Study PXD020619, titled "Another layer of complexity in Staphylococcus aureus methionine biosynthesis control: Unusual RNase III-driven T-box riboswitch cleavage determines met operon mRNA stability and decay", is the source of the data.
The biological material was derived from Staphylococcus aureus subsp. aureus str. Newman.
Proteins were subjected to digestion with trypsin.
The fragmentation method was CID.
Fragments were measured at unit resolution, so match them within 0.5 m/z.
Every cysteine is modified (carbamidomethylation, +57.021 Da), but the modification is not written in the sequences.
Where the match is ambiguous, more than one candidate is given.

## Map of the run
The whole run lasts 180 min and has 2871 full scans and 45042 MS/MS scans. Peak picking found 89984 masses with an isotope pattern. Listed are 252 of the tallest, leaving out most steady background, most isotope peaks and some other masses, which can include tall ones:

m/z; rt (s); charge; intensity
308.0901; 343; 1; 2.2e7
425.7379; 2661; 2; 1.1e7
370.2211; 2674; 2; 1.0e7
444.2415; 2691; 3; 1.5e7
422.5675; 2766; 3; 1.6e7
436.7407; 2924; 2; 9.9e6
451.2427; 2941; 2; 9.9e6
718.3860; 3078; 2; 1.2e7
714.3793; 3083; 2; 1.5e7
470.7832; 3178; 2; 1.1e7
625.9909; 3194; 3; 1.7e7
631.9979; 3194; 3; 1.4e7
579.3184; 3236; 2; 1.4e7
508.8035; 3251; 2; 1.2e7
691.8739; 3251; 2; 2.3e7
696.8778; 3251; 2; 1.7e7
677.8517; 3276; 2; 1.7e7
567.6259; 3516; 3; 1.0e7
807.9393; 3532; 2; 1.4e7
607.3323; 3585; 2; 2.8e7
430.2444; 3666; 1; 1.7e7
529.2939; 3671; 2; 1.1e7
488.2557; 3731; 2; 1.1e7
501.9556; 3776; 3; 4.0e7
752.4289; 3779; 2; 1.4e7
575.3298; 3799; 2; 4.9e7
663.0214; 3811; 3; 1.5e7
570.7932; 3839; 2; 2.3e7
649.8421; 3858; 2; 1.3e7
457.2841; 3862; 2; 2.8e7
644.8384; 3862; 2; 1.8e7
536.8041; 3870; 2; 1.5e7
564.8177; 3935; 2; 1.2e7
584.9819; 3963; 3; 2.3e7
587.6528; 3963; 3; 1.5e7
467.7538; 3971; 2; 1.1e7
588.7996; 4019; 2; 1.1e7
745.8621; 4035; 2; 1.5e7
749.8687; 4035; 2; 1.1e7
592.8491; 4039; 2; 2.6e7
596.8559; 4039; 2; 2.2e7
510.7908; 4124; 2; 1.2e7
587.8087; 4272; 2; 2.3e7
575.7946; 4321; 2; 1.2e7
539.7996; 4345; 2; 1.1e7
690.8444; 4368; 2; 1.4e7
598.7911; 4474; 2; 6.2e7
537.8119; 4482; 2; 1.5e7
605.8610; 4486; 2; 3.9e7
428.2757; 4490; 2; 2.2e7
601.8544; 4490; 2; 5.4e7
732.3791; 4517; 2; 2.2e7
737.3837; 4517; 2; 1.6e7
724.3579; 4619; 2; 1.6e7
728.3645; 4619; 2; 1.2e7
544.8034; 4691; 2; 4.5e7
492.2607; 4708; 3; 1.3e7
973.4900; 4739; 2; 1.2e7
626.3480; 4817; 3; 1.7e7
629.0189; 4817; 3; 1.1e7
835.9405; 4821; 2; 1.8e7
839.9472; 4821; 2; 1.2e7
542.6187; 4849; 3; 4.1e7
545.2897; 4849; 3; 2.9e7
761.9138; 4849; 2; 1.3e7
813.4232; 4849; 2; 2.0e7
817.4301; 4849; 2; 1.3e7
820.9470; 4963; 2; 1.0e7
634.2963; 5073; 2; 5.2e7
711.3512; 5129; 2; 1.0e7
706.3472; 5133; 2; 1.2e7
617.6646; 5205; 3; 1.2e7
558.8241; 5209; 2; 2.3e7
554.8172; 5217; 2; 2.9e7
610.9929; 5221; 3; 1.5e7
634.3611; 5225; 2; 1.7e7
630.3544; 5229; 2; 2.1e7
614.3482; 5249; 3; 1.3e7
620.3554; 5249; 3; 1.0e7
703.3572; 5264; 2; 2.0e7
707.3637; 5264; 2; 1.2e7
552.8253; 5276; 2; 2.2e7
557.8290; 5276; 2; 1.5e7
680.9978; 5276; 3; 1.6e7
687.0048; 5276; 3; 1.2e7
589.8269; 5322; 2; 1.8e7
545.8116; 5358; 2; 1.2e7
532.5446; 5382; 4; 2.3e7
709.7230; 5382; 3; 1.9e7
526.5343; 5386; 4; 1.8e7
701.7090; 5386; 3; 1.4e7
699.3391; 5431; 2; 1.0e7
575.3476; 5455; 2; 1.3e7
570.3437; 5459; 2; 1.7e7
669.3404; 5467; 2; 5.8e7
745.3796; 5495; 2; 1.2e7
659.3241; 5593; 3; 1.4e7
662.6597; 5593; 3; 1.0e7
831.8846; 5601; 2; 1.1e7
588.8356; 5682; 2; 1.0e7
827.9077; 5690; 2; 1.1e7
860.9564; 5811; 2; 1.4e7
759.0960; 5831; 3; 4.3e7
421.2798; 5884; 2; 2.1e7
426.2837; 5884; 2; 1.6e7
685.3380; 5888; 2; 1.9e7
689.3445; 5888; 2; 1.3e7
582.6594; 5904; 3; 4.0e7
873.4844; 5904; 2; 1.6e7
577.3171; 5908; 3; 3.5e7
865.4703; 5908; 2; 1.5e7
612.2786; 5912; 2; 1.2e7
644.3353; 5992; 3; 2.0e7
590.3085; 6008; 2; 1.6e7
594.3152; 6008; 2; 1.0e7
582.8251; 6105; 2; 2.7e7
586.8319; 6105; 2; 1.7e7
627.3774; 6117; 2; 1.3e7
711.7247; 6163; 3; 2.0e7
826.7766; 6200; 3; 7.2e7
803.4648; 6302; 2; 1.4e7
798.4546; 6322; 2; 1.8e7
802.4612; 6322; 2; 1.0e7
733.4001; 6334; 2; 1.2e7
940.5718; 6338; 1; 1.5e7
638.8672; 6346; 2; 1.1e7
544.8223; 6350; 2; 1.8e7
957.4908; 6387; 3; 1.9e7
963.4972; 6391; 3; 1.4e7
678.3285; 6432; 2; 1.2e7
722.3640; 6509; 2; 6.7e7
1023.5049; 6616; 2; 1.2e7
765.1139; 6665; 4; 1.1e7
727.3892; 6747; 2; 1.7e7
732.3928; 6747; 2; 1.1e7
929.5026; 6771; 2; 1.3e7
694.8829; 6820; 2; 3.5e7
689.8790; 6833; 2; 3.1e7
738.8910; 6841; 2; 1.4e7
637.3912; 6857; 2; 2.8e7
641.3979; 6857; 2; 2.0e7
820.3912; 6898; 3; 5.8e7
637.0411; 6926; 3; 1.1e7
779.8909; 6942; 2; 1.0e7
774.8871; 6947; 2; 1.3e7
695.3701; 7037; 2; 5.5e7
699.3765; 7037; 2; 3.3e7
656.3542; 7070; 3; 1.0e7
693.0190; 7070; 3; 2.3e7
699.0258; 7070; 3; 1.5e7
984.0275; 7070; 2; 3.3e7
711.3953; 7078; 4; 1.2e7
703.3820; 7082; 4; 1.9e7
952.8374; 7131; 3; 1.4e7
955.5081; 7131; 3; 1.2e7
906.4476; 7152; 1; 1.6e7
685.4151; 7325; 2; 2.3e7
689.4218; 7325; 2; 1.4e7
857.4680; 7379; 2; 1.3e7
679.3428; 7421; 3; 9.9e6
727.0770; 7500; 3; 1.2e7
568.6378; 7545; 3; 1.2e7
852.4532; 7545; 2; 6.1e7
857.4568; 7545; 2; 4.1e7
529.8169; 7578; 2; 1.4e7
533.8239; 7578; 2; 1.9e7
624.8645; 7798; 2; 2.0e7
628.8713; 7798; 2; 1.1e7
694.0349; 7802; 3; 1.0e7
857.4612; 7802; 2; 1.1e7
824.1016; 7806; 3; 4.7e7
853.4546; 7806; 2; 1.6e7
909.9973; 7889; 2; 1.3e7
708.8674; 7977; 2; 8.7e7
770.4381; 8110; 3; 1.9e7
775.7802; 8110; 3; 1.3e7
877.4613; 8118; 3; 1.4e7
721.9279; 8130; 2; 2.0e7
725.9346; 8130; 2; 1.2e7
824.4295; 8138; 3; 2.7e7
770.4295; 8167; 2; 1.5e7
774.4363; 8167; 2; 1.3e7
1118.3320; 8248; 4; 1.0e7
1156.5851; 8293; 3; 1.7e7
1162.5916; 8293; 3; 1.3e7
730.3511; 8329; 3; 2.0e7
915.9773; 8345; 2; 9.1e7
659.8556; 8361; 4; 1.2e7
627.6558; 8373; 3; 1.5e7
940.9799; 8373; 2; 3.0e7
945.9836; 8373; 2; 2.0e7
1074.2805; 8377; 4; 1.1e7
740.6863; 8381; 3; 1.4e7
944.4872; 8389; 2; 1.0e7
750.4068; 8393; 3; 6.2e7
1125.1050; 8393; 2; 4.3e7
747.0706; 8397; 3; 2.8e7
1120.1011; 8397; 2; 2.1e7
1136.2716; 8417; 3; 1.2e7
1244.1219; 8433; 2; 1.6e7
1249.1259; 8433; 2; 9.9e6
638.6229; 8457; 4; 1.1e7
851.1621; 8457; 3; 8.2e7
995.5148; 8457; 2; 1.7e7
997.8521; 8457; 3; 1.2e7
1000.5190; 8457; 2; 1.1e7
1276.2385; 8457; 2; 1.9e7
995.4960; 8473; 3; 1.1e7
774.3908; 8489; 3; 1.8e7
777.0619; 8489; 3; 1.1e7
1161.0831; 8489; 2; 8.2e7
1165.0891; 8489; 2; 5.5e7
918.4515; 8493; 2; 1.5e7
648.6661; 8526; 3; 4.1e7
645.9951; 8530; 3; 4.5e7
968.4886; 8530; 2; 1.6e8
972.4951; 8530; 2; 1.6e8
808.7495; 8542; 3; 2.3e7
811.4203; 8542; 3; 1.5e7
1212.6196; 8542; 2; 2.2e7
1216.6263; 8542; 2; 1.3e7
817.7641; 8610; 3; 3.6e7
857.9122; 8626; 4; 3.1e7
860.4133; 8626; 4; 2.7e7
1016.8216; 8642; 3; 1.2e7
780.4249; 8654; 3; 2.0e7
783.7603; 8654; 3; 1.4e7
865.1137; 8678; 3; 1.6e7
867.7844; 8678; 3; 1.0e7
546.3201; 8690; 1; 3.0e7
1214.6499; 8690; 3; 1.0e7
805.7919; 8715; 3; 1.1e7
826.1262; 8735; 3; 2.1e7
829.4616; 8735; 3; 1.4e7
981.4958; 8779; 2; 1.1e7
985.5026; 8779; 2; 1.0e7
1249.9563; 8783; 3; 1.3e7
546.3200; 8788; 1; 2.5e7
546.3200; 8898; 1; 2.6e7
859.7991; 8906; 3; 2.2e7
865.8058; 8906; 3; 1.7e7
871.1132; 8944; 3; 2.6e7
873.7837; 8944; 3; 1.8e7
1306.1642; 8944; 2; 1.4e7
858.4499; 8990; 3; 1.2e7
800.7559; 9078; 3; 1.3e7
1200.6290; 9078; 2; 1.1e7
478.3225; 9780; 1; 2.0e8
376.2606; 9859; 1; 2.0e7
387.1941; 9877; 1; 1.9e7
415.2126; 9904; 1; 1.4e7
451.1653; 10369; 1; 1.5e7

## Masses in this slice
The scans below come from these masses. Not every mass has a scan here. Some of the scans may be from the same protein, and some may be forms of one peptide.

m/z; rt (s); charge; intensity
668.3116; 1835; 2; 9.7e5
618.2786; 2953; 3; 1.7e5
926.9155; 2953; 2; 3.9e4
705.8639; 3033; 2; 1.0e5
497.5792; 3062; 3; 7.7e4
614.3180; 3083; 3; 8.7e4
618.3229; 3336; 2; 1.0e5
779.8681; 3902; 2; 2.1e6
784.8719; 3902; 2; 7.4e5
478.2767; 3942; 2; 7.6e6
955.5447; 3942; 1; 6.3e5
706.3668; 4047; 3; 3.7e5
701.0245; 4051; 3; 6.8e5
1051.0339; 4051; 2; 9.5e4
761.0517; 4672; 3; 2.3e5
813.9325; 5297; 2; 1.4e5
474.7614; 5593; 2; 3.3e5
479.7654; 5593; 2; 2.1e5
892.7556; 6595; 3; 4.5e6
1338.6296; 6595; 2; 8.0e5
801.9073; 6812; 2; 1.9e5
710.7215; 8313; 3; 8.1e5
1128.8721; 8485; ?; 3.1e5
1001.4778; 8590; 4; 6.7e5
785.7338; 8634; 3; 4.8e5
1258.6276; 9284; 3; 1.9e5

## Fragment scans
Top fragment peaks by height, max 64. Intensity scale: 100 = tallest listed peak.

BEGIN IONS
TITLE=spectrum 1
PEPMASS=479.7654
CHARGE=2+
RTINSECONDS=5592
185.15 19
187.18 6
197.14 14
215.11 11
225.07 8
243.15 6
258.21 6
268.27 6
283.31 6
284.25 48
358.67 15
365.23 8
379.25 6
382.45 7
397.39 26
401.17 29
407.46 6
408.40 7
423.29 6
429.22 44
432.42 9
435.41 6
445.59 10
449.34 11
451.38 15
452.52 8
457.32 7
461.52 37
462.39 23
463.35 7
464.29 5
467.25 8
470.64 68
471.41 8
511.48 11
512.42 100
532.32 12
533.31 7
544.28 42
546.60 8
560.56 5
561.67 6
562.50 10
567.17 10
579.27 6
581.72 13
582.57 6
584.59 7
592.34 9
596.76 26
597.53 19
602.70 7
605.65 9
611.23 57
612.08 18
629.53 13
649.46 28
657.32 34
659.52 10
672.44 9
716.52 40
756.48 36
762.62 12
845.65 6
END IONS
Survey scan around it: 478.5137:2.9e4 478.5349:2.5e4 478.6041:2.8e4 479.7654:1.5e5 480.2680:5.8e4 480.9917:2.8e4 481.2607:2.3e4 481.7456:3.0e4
Fragment annotation: y1 = 185.15, b2 = 243.15, y2 = 284.25, y3 = 397.39, b4-18 = 429.22, precursor-18(2+) = 470.64, y4 = 512.42, b5-18 = 544.28, b6-18 = 657.32, y5 = 659.52, y6 = 716.52, b7-18 = 756.48
Best hit: ELGFDIVR[+10.0083] (99%)

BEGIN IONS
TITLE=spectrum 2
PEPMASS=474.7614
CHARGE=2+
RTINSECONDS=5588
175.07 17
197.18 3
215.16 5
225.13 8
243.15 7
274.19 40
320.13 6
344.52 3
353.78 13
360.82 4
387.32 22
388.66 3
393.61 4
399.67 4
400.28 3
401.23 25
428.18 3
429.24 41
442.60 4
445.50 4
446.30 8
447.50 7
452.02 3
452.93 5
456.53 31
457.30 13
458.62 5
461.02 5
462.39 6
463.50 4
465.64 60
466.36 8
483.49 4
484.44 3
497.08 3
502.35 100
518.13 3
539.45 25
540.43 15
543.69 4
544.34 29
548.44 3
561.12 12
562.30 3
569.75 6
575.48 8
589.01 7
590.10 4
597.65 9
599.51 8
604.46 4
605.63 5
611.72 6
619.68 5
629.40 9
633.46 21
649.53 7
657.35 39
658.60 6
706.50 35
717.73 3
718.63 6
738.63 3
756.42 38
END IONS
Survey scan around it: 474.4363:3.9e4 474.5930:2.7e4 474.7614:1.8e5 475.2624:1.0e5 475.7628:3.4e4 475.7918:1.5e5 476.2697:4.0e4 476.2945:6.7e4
Against scan 1, this peptide measures about 10.01 Da lighter. The peaks in common include that scan's b2. Moved by the same mass: scan 1's y1 to 175.07, y2 to 274.19, y3 to 387.32, y4 to 502.35, y6 to 706.50.
Fragment annotation: y1 = 175.07, a2 = 215.16, b2-18 = 225.13, b2 = 243.15, y2 = 274.19, y6(2+) = 353.78, y3 = 387.32, y7-18(2+) = 401.23, b4-18 = 429.24, precursor-18(2+) = 465.64, y4 = 502.35, b5-18 = 544.34, b5 = 562.30, b6-18 = 657.35, y6 = 706.50, b7-18 = 756.42
Best hit: ELGFDIVR (99%)

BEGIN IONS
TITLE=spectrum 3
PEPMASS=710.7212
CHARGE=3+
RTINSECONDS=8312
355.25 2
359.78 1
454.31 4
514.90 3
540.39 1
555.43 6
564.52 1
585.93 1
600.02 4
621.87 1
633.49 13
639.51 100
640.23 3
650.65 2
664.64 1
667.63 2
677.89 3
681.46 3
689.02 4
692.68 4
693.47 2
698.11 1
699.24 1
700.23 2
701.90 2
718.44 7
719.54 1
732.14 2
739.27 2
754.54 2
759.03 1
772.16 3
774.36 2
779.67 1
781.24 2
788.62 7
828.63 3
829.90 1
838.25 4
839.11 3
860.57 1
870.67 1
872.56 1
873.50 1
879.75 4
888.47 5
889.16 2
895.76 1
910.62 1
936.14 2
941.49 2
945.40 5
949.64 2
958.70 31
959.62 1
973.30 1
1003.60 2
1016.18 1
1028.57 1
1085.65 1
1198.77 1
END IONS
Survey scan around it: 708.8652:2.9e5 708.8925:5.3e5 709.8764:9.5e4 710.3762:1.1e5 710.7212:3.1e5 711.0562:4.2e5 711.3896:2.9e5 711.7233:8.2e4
Fragment annotation: y3 = 355.25, y4 = 454.31, y16-18(3+) = 633.49, y16(3+) = 639.51, b11(2+) = 650.65, y17(3+) = 677.89, y12(2+) = 689.02, y6 = 718.44, y6 M+1 = 719.54, y13(2+) = 772.16, b13(2+) = 788.62, y14(2+) = 828.63, b16-18(2+) = 936.14, y16-18(2+) = 949.64, y16(2+) = 958.70
Best hit: VDPYLR[+10.0083]PLYDGLYTVLGR[+10.0083] (99%)

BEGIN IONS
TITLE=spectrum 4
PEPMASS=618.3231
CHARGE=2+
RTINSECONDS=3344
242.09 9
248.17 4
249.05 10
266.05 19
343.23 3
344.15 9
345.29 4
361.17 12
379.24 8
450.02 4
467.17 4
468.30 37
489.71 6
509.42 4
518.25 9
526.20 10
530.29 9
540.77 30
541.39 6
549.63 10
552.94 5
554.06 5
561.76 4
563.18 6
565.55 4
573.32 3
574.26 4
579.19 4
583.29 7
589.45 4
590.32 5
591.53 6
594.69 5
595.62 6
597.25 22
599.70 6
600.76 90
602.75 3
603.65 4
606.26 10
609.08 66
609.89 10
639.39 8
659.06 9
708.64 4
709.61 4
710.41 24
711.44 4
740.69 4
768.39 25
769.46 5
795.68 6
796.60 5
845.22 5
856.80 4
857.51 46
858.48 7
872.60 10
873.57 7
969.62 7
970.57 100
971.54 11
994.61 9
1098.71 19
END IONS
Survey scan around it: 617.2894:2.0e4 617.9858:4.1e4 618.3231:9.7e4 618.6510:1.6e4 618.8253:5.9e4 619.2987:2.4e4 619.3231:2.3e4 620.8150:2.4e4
Fragment annotation: y2 = 242.09, b2-18 = 248.17, b2-17 = 249.05, b2 = 266.05, b3-18 = 361.17, b3 = 379.24, y4 = 468.30, b4-17 = 509.42, b4 = 526.20, y5 = 597.25, precursor-18(2+) = 609.08, b5 = 639.39, y6 = 710.41, y6 M+1 = 711.44, b6 = 768.39, b6 M+1 = 769.46, y7 = 857.51, y7 M+1 = 858.48, y8 = 970.57, y8 M+1 = 971.54, b8 = 994.61, y9 = 1098.71
Best hit: HQLFLEPEGR[+10.0083] (99%)

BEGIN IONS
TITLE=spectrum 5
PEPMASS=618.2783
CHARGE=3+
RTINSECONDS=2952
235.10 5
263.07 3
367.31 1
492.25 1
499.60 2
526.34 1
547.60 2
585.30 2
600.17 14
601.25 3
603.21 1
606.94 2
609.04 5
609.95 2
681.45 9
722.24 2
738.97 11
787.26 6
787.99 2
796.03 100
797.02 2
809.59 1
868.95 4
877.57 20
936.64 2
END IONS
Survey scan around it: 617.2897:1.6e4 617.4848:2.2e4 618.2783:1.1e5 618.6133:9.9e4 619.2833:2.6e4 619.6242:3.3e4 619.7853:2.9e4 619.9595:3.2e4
Fragment annotation: a2 = 235.10, b2 = 263.07, y10(2+) = 600.17, y11(2+) = 681.45, y12(2+) = 738.97, y13(2+) = 796.03, y14(2+) = 877.57
Best hit: VYNDYSIEEHNGNYK[+8.0142] (99%)

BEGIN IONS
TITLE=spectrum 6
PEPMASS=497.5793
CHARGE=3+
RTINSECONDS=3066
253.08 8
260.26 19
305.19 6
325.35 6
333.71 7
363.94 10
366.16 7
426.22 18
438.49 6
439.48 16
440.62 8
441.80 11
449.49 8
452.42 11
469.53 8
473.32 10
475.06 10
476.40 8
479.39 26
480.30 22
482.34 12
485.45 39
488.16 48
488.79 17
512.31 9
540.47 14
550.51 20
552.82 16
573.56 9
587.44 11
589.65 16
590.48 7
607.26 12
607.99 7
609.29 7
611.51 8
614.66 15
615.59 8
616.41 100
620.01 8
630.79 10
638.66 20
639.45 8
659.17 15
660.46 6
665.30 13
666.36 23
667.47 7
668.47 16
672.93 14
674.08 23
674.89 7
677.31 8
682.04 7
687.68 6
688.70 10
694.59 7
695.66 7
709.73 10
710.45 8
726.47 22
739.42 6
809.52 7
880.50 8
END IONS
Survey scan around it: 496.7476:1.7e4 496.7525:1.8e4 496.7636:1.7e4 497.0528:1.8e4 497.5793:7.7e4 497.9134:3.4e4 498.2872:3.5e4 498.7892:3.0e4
Fragment annotation: b2 = 253.08, y2 = 260.26, b5(2+) = 305.19, b6(2+) = 333.71, y6(2+) = 363.94, b3 = 366.16, y8(2+) = 441.80, y4 = 512.31, b5 = 609.29, y5 = 611.51, b11(2+) = 616.41, y11(2+) = 620.01, b6 = 666.36, b6 M+1 = 667.47, b12(2+) = 672.93, y12(2+) = 677.31, y6 = 726.47, b8 = 880.50
Best hit: HDINEGVDVHDLK (99%)

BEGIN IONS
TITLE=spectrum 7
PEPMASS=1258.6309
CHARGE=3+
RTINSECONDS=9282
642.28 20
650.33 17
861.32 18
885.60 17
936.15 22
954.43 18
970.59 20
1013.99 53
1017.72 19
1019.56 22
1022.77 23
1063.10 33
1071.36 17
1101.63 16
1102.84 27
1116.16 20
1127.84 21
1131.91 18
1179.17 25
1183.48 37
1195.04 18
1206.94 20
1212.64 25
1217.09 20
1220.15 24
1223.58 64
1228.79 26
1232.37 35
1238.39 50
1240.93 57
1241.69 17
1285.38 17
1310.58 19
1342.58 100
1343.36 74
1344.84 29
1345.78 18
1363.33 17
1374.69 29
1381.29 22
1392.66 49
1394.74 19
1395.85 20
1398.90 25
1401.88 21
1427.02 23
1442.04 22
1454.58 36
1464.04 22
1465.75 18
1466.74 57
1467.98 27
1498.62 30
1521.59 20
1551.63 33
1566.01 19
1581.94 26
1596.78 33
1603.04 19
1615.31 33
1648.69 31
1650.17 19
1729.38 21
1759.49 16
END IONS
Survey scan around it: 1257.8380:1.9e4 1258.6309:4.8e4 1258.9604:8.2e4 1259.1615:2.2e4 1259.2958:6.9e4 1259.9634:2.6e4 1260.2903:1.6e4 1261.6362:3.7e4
Fragment annotation: b15(2+) = 885.60, b8 = 970.59, b18(2+) = 1013.99, b20(2+) = 1127.84, y12-17 = 1374.69, b25(2+) = 1442.04, b26(2+) = 1498.62, b13 = 1581.94, y14 = 1648.69, b30(2+) = 1729.38
Best hit: [+26.0157]-FAQLLEEIKQQLNSTADAVQEQDQQLSNNFGLQ (35%)

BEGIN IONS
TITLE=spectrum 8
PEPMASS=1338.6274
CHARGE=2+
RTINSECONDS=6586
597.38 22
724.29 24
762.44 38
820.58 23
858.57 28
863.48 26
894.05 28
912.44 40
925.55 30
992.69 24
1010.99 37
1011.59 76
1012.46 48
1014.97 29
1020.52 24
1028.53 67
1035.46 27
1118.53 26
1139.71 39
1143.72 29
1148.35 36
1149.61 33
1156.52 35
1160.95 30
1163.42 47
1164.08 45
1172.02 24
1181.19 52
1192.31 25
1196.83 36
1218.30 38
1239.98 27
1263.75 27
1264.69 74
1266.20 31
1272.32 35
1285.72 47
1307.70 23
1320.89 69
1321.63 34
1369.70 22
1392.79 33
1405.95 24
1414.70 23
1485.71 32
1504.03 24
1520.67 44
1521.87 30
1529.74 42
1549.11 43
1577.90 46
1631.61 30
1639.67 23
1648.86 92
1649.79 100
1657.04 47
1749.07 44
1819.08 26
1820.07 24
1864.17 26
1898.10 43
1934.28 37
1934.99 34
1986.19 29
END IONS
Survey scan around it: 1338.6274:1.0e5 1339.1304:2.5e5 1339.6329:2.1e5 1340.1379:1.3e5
Fragment annotation: b8 = 858.57, b9-17 = 912.44, b10-17 = 1011.59, b10-17 M+1 = 1012.46, y9 = 1020.52, b10 = 1028.53, b11-17 = 1139.71, b11 = 1156.52, y11 = 1263.75, b12 = 1285.72, y13 = 1520.67, y13 M+1 = 1521.87, y14 = 1648.86, y14 M+1 = 1649.79, b15 = 1657.04, y16 = 1819.08, y16 M+1 = 1820.07, b17 = 1898.10, y17 = 1934.28
Best hit: QQLNSTADAVQEQDQQLSNNFGLQ (90%)

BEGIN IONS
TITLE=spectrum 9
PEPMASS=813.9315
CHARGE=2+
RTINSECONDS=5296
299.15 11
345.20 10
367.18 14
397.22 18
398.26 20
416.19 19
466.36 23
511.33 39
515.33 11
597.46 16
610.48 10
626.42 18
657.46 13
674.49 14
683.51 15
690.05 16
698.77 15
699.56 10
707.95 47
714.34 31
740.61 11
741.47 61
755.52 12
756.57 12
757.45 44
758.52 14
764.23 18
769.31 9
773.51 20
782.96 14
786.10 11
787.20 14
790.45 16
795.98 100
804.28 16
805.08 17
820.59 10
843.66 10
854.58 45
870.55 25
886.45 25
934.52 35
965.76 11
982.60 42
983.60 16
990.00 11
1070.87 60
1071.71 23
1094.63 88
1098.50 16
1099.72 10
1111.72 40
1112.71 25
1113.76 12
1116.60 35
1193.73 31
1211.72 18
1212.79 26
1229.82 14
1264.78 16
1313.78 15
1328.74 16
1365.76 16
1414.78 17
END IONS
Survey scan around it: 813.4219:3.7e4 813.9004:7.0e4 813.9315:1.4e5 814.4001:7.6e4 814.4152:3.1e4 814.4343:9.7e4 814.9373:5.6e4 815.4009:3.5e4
Fragment annotation: y2 = 299.15, b4-18 = 397.22, y3 = 398.26, y4 = 511.33, y5 = 626.42, y11(2+) = 657.46, y12(2+) = 707.95, y6 = 741.47, b7-18 or y13-18(2+) = 755.52, b7 = 773.51, precursor-18(2+) = 805.08, y7 = 854.58, b8 = 886.45, y8 = 982.60, y9-17 = 1094.63, y9 = 1111.72, y9 M+1 = 1112.71, b10 = 1116.60, b11-18 = 1211.72, b11 = 1229.82, y11 = 1313.78, b12 = 1328.74, y12 = 1414.78
Best hit: VITTTEQIDDIVNR[+10.0083] (99%)

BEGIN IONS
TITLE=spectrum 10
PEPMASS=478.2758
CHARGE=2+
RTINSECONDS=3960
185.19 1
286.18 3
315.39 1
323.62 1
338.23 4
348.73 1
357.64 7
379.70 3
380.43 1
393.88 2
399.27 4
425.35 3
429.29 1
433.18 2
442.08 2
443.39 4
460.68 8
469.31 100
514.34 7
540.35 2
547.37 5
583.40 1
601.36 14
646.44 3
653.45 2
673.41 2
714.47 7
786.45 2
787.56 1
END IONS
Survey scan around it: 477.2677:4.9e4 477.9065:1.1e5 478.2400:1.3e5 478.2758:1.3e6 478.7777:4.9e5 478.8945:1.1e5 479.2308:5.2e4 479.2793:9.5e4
Fragment annotation: y1 = 185.19, y2 = 286.18, b3-17 = 338.23, y3 = 399.27, b4-17 = 425.35, precursor-18(2+) = 469.31, y4 = 514.34, b5-17 = 540.35, y5 = 601.36, y6 = 714.47
Best hit: QILSDLTR[+10.0083] (99%)

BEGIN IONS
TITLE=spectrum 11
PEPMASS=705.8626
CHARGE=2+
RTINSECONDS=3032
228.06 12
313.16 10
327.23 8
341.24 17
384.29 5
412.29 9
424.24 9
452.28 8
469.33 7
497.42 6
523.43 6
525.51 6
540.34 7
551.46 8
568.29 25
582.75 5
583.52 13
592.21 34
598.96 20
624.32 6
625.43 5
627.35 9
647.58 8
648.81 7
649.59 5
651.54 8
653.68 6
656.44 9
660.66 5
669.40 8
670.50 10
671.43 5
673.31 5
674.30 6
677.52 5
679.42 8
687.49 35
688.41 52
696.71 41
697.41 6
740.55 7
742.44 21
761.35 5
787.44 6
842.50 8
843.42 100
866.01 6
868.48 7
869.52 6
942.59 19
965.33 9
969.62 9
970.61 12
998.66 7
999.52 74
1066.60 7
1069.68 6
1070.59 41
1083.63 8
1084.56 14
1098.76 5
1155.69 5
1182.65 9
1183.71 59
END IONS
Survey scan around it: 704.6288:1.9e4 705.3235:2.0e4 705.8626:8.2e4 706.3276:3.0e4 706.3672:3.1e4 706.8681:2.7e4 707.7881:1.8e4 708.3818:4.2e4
Fragment annotation: b2 = 228.06, a3 = 313.16, b3 = 341.24, a4 = 384.29, b4 = 412.29, b5-17 = 452.28, b5 = 469.33, b6 = 568.29, y11-18(2+) = 583.52, y11(2+) = 592.21, y5 = 627.35, y12-18(2+) = 647.58, y12(2+) = 656.44, b7 = 669.40, precursor-18(2+) = 696.71, y6 = 742.44, y7 = 843.42, y8 = 942.59, a10 = 998.66, y9 = 999.52, y10 = 1070.59, b11 = 1155.69, y11 = 1183.71
Best hit: VQLAGVTDQNEAR[+10.0083] (99%)

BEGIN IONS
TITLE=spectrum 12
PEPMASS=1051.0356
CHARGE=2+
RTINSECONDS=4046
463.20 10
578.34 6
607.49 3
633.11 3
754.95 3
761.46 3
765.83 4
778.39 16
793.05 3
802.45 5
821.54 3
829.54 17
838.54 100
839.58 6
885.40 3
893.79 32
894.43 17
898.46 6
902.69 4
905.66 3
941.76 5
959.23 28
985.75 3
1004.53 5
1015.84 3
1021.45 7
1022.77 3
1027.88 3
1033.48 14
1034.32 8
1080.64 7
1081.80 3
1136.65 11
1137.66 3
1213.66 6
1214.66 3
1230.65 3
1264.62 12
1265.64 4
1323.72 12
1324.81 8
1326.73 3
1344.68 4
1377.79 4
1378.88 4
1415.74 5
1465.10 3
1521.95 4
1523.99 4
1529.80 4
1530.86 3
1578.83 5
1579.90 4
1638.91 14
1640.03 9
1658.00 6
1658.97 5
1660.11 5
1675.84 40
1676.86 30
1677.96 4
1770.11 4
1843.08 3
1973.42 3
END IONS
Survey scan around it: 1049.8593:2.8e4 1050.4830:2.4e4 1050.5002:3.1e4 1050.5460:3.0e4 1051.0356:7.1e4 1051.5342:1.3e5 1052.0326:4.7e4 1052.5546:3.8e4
Fragment annotation: y4 = 463.20, y5 = 578.34, y7 = 778.39, y16-18(2+) = 829.54, y16(2+) = 838.54, y17-18(2+) = 893.79, y17(2+) = 902.69, y18(2+) = 959.23, y9-17 = 1004.53, y9 = 1021.45, b11 = 1080.64, b11 M+1 = 1081.80, y10 = 1136.65, y10 M+1 = 1137.66, y11 = 1264.62, y11 M+1 = 1265.64, b13 = 1323.72, b13 M+1 = 1324.81, y12 = 1377.79, b15 = 1523.99, y15 = 1578.83, y15 M+1 = 1579.90, b16 = 1638.91, b16 M+1 = 1640.03, y16 = 1675.84, y16 M+1 = 1676.86
Best hit: AIIQPGGSIKDQDSIDMANK (99%)

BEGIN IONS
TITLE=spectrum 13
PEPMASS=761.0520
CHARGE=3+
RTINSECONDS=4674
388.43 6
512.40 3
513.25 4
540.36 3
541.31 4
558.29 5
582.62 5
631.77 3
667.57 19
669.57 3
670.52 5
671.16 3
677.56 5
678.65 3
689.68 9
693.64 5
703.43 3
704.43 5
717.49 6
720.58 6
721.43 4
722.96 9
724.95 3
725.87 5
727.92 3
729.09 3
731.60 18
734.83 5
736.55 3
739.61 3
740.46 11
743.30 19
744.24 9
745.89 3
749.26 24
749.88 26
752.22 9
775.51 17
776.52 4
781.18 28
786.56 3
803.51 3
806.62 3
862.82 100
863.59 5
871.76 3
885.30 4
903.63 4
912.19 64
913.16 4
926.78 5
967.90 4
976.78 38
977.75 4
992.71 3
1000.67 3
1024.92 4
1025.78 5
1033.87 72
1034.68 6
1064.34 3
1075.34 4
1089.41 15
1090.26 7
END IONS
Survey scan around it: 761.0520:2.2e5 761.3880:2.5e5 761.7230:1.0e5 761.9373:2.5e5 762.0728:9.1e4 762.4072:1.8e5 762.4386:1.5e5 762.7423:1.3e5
Fragment annotation: b5 = 558.29, y12(2+) = 667.57, y18(3+) = 689.68, y13(2+) = 731.60, y6 = 775.51, y6 M+1 = 776.52, y14(2+) = 781.18, y15(2+) = 862.82, y16(2+) = 912.19, y17(2+) = 976.78, y18(2+) = 1033.87
Best hit: NTNEVYVQGLSTSLPEHVQR[+10.0083] (99%)

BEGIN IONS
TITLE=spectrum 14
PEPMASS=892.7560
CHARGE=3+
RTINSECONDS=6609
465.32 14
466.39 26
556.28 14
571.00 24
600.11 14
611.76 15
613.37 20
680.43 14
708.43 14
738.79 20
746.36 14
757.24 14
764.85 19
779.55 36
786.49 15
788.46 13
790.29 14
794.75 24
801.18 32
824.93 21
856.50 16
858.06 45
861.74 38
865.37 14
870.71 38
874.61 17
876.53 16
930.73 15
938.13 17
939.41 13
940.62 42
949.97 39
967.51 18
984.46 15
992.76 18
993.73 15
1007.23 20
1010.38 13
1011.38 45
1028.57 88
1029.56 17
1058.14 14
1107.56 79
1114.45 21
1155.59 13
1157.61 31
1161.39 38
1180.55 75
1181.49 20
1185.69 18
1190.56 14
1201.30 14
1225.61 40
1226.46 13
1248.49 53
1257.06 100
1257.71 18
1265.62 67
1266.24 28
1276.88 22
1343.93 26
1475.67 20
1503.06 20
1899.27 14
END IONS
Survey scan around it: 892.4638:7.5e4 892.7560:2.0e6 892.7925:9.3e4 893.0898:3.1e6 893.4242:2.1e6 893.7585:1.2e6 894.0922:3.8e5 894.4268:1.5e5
Fragment annotation: b9(2+) = 465.32, b5 = 571.00, b14(2+) = 764.85, y7 = 779.55, b17-18(2+) = 940.62, b18(2+) = 992.76, b10-18 = 1010.38, b10-17 = 1011.38, b10 = 1028.57, b10 M+1 = 1029.56, b21(2+) = 1180.55, b23(2+) = 1265.62
Best hit: QQLNSTADAVQEQDQQLSNNFGLQ (60%)

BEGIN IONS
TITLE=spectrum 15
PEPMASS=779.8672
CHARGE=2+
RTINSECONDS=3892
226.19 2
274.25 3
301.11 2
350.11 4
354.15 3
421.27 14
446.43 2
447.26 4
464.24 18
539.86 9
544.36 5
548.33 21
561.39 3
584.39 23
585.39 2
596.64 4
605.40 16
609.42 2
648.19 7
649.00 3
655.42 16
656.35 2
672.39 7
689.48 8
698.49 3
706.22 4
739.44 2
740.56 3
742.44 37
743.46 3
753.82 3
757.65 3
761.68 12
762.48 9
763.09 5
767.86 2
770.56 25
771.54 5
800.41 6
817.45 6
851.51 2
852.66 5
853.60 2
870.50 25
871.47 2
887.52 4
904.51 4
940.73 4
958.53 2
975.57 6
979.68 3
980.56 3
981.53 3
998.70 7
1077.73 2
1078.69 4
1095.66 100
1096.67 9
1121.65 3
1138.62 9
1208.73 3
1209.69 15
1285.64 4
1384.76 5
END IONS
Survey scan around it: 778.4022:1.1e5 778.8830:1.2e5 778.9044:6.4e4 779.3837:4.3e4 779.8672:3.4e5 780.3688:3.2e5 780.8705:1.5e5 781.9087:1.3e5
Fragment annotation: y2 = 274.25, b3 = 350.11, y3 = 421.27, b4-17 = 447.26, b4 = 464.24, b5-17 = 544.36, y9(2+) = 548.33, b5 = 561.39, y4 = 584.39, y4 M+1 = 585.39, y10(2+) = 605.40, y5 = 655.42, y5 M+1 = 656.35, b6-17 = 672.39, y12(2+) = 698.49, y6 = 742.44, y6 M+1 = 743.46, b7-17 = 800.41, b7 = 817.45, y7 = 870.50, y7 M+1 = 871.47, b8-17 = 887.52, b8 = 904.51, b9-17 = 958.53, b9 = 975.57, y8 = 998.70, y9-18 = 1077.73, y9-17 = 1078.69, y9 = 1095.66, y9 M+1 = 1096.67, b10 = 1138.62, y10 = 1209.69, b11 = 1285.64, b12 = 1384.76
Best hit: YGENPQQSAYFVR (99%)

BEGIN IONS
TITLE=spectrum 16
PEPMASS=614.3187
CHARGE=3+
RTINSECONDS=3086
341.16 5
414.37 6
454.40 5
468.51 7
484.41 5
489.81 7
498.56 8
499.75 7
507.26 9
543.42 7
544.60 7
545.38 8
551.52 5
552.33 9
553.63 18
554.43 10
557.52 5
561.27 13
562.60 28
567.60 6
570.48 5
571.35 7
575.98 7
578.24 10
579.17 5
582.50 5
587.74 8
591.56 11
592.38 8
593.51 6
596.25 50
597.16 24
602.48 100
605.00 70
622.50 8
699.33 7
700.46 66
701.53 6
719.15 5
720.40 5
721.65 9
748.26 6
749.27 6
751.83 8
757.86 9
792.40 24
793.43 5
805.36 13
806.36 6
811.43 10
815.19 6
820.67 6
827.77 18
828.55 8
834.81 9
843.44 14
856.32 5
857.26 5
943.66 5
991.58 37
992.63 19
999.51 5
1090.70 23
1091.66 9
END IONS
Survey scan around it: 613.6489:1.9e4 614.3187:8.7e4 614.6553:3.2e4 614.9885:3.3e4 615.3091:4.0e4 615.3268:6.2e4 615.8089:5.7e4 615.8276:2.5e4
Fragment annotation: b8(2+) = 507.26, b9(2+) = 571.35, y6 = 700.46, y6 M+1 = 701.53, y13(2+) = 792.40, y7-17 = 811.43, b14-18(2+) = 834.81
Best hit: QEFK[+8.0142]QETNQPTVTFK[+8.0142] (30%)

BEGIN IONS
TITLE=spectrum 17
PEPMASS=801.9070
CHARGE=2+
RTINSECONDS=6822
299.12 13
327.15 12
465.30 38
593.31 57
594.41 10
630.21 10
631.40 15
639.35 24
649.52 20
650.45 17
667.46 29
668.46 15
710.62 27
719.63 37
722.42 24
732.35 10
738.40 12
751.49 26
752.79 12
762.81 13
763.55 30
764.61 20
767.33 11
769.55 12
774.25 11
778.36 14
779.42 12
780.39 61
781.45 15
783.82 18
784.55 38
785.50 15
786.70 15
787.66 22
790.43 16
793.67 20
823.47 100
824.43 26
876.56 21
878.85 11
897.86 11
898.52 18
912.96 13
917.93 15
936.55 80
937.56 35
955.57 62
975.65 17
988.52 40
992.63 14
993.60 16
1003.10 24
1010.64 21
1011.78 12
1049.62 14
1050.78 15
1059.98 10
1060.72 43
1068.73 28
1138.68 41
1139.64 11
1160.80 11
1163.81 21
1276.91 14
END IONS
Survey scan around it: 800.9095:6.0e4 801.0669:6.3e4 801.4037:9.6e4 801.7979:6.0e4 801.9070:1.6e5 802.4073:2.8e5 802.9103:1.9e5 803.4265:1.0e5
Fragment annotation: a2 = 299.12, b2 = 327.15, y4 = 465.30, y5 = 593.31, y5 M+1 = 594.41, b5 = 667.46, b5 M+1 = 668.46, b12(2+) = 719.63, y6 = 722.42, b6 = 780.39, b6 M+1 = 781.45, y7 = 823.47, y7 M+1 = 824.43, y8 = 936.55, y8 M+1 = 937.56, b8-18 = 992.63, b8-17 = 993.60, b8 = 1010.64, b8 M+1 = 1011.78, y9 = 1049.62, b9 = 1138.68, b9 M+1 = 1139.64, y10 = 1163.81
Best hit: YYLNLITEKPSDF (99%)

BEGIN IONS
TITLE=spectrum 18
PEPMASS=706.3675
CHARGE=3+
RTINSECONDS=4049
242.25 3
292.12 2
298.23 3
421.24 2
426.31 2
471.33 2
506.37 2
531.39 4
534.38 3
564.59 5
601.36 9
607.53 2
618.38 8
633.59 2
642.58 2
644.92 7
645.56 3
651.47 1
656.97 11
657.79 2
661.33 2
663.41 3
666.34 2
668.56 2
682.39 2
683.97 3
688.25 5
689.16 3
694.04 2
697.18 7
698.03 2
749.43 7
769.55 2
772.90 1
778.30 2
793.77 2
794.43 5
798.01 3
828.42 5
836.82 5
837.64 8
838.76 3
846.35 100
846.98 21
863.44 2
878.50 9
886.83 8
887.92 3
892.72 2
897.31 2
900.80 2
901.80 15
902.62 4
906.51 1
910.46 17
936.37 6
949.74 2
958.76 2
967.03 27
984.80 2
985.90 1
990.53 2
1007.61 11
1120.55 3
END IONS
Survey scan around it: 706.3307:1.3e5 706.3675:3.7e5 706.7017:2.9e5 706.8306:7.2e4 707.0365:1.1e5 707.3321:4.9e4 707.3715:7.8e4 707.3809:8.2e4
Against scan 12, this peptide measures about 16.02 Da heavier. Shifted by that mass, divided by the ion's charge: that scan's y16(2+) to 846.35, y17(2+) to 910.46, y18(2+) to 967.03.
Fragment annotation: b3 = 298.23, b4 = 426.31, y17-18(3+) = 601.36, y15(2+) = 798.01, b9 or y16-18(2+) = 837.64, y16(2+) = 846.35, y17(2+) = 910.46, y18(2+) = 967.03
Best hit: AIIQPGGSIK[+8.0142]DQDSIDMANK[+8.0142] (99%)

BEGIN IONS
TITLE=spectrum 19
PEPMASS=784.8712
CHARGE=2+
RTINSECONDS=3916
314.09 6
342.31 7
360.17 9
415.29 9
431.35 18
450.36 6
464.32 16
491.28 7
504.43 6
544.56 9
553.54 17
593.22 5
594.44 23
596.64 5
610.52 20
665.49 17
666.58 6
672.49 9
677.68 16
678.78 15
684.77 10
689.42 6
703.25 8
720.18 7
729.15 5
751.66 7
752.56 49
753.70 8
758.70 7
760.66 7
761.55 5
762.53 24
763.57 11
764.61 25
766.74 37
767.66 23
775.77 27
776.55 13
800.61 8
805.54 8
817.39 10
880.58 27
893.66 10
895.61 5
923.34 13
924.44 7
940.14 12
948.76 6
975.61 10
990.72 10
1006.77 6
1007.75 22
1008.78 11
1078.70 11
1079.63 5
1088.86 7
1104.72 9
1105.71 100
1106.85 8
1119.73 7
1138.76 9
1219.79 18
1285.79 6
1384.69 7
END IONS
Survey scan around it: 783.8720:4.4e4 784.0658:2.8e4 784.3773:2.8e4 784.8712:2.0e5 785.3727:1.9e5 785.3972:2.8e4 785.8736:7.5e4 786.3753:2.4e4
Against scan 15, this peptide measures about 10.01 Da heavier. Recurring here: scan 15's b4, b7, b9, b10, b11 and b12. Shifted by that mass: scan 15's y3 to 431.35, y4 to 594.44, y5 to 665.49, y6 to 752.56, y7 to 880.58.
Fragment annotation: y3 = 431.35, b4 = 464.32, y9(2+) = 553.54, y4 = 594.44, y10(2+) = 610.52, y5 = 665.49, y5 M+1 = 666.58, b6-17 = 672.49, b6 = 689.42, y6 = 752.56, y6 M+1 = 753.70, b7 = 817.39, y7 = 880.58, b9 = 975.61, y8-18 = 990.72, y9 = 1105.71, y9 M+1 = 1106.85, b10 = 1138.76, y10 = 1219.79, b11 = 1285.79, b12 = 1384.69
Best hit: YGENPQQSAYFVR[+10.0083] (99%)

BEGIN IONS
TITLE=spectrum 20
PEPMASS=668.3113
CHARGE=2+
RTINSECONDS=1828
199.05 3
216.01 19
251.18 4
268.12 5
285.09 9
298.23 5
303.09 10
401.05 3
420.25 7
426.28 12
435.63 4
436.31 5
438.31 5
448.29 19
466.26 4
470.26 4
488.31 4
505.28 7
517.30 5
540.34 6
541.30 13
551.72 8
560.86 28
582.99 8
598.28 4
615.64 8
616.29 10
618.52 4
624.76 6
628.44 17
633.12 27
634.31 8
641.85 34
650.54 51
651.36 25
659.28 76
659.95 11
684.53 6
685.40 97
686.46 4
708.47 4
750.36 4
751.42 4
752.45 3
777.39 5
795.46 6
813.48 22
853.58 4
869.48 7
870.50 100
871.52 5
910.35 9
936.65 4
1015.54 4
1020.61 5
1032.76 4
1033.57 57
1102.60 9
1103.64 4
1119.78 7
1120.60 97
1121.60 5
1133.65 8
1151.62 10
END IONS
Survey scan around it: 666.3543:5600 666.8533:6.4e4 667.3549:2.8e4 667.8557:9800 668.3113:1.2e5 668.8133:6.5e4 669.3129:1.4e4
Fragment annotation: b2-17 = 199.05, b2 = 216.01, b3-18 = 285.09, y2 = 298.23, b3 = 303.09, y3 = 426.28, a4 = 438.31, b4-18 = 448.29, b4 = 466.26, b5-18 = 505.28, y9(2+) = 517.30, y4 = 541.30, y10(2+) = 560.86, y5 = 628.44, b6 = 651.36, precursor-18(2+) = 659.28, y6 = 685.40, y6 M+1 = 686.46, b7 = 708.47, b8-18 = 777.39, y7 = 813.48, y8 = 870.50, y8 M+1 = 871.52, b9 = 910.35, y9-18 = 1015.54, b10-18 = 1020.61, y9 = 1033.57, y10-18 = 1102.60, y10 = 1120.60, y10 M+1 = 1121.60, b11-18 = 1133.65, b11 = 1151.62
Best hit: SQSYGQGSDQIR[+10.0083] (99%)

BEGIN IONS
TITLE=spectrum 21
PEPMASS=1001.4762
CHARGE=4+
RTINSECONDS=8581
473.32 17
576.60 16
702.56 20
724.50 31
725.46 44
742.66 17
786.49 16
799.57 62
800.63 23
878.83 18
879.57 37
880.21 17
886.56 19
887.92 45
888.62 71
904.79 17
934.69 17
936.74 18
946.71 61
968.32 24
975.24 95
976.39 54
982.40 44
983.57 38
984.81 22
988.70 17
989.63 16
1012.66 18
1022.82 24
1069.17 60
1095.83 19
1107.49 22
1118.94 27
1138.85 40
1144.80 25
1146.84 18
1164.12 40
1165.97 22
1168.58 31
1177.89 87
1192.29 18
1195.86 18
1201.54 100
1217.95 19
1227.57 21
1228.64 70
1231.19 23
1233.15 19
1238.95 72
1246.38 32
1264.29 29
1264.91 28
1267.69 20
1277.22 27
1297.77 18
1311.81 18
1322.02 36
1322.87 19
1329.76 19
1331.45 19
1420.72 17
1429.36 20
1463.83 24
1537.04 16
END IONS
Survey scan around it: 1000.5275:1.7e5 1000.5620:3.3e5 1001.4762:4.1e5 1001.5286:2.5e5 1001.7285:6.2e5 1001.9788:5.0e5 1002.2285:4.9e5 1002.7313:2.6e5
Fragment annotation: y4 = 473.32, y7-18 = 724.50, y7 = 742.66, y8 = 799.57, y8 M+1 = 800.63, y9 = 946.71, b27(3+) = 982.40, b29(3+) = 1069.17, b11 or b32-18(3+) = 1138.85, b32(3+) = 1144.80, y11 = 1146.84, b21(2+) = 1164.12, b33(3+) = 1177.89, b34(3+) = 1201.54, b22(2+) = 1228.64, b23(2+) = 1264.29, b36(3+) = 1277.22, b24(2+) = 1322.02, b26(2+) = 1429.36, b14-18 or b27-18(2+) = 1463.83
Best hit: HMNPCGVGIGDTIEQAFQHAYEADSQSIFGGIVALNR (90%)

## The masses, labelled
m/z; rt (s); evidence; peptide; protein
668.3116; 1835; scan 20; SQSYGQGSDQIR[+10.0083]; esxA
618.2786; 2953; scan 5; VYNDYSIEEHNGNYK[+8.0142]; Uncharacterized protein (A0A0H3KA57)
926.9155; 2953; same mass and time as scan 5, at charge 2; VYNDYSIEEHNGNYK[+8.0142]; Uncharacterized protein (A0A0H3KA57)
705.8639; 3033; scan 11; VQLAGVTDQNEAR[+10.0083]; secDF
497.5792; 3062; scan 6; HDINEGVDVHDLK; secDF
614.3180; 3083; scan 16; QEFK[+8.0142]QETNQPTVTFK[+8.0142] (only a guess); secDF, if the peptide is right
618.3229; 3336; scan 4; HQLFLEPEGR[+10.0083]; mnmG
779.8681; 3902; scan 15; YGENPQQSAYFVR; purH
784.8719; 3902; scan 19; YGENPQQSAYFVR[+10.0083]; purH
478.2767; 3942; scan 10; QILSDLTR[+10.0083]; esxA
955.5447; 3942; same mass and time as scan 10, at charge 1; QILSDLTR[+10.0083]; esxA
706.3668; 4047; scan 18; AIIQPGGSIK[+8.0142]DQDSIDMANK[+8.0142]; purH
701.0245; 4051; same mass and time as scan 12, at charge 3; AIIQPGGSIKDQDSIDMANK; purH
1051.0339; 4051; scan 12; AIIQPGGSIKDQDSIDMANK; purH
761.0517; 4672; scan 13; NTNEVYVQGLSTSLPEHVQR[+10.0083]; mnmG
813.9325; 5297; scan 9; VITTTEQIDDIVNR[+10.0083]; secDF
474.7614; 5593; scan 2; ELGFDIVR; mnmG
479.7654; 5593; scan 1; ELGFDIVR[+10.0083]; mnmG
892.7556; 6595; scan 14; QQLNSTADAVQEQDQQLSNNFGLQ (uncertain); esxA, if the peptide is right
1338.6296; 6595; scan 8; QQLNSTADAVQEQDQQLSNNFGLQ; esxA
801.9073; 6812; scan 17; YYLNLITEKPSDF; mnaA
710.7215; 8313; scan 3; VDPYLR[+10.0083]PLYDGLYTVLGR[+10.0083]; phoH
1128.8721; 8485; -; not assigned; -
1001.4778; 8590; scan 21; HMNPCGVGIGDTIEQAFQHAYEADSQSIFGGIVALNR; purH
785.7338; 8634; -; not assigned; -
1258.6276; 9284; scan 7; [+26.0157]-FAQLLEEIKQQLNSTADAVQEQDQQLSNNFGLQ (only a guess); esxA, if the peptide is right

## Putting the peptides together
- Scans 1, 2, 4 and 13: 3 peptides of tRNA uridine 5-carboxymethylaminomethyl modification enzyme MnmG (mnmG, A6QKK1). These scans cover residues 187-194 and 290-319 of its 625 residues.
- Scans 6, 9 and 11: 3 peptides of Multifunctional fusion protein (secDF, A0A0H3K8W4). These scans cover residues 93-105, 433-445 and 658-671 of its 759 residues. Scan 16 may belong here too.
- Scans 8, 10 and 20: 3 peptides of Type VII secretion system extracellular protein A (esxA, P0C046). These scans cover residues 15-34 and 74-97 of its 97 residues. Scans 7 and 14 may belong here too.
- Scans 12, 15, 18, 19 and 21: 3 peptides of Bifunctional purine biosynthesis protein PurH (purH, A6QFT1). These scans cover residues 197-209, 256-292 and 458-477 of its 492 residues.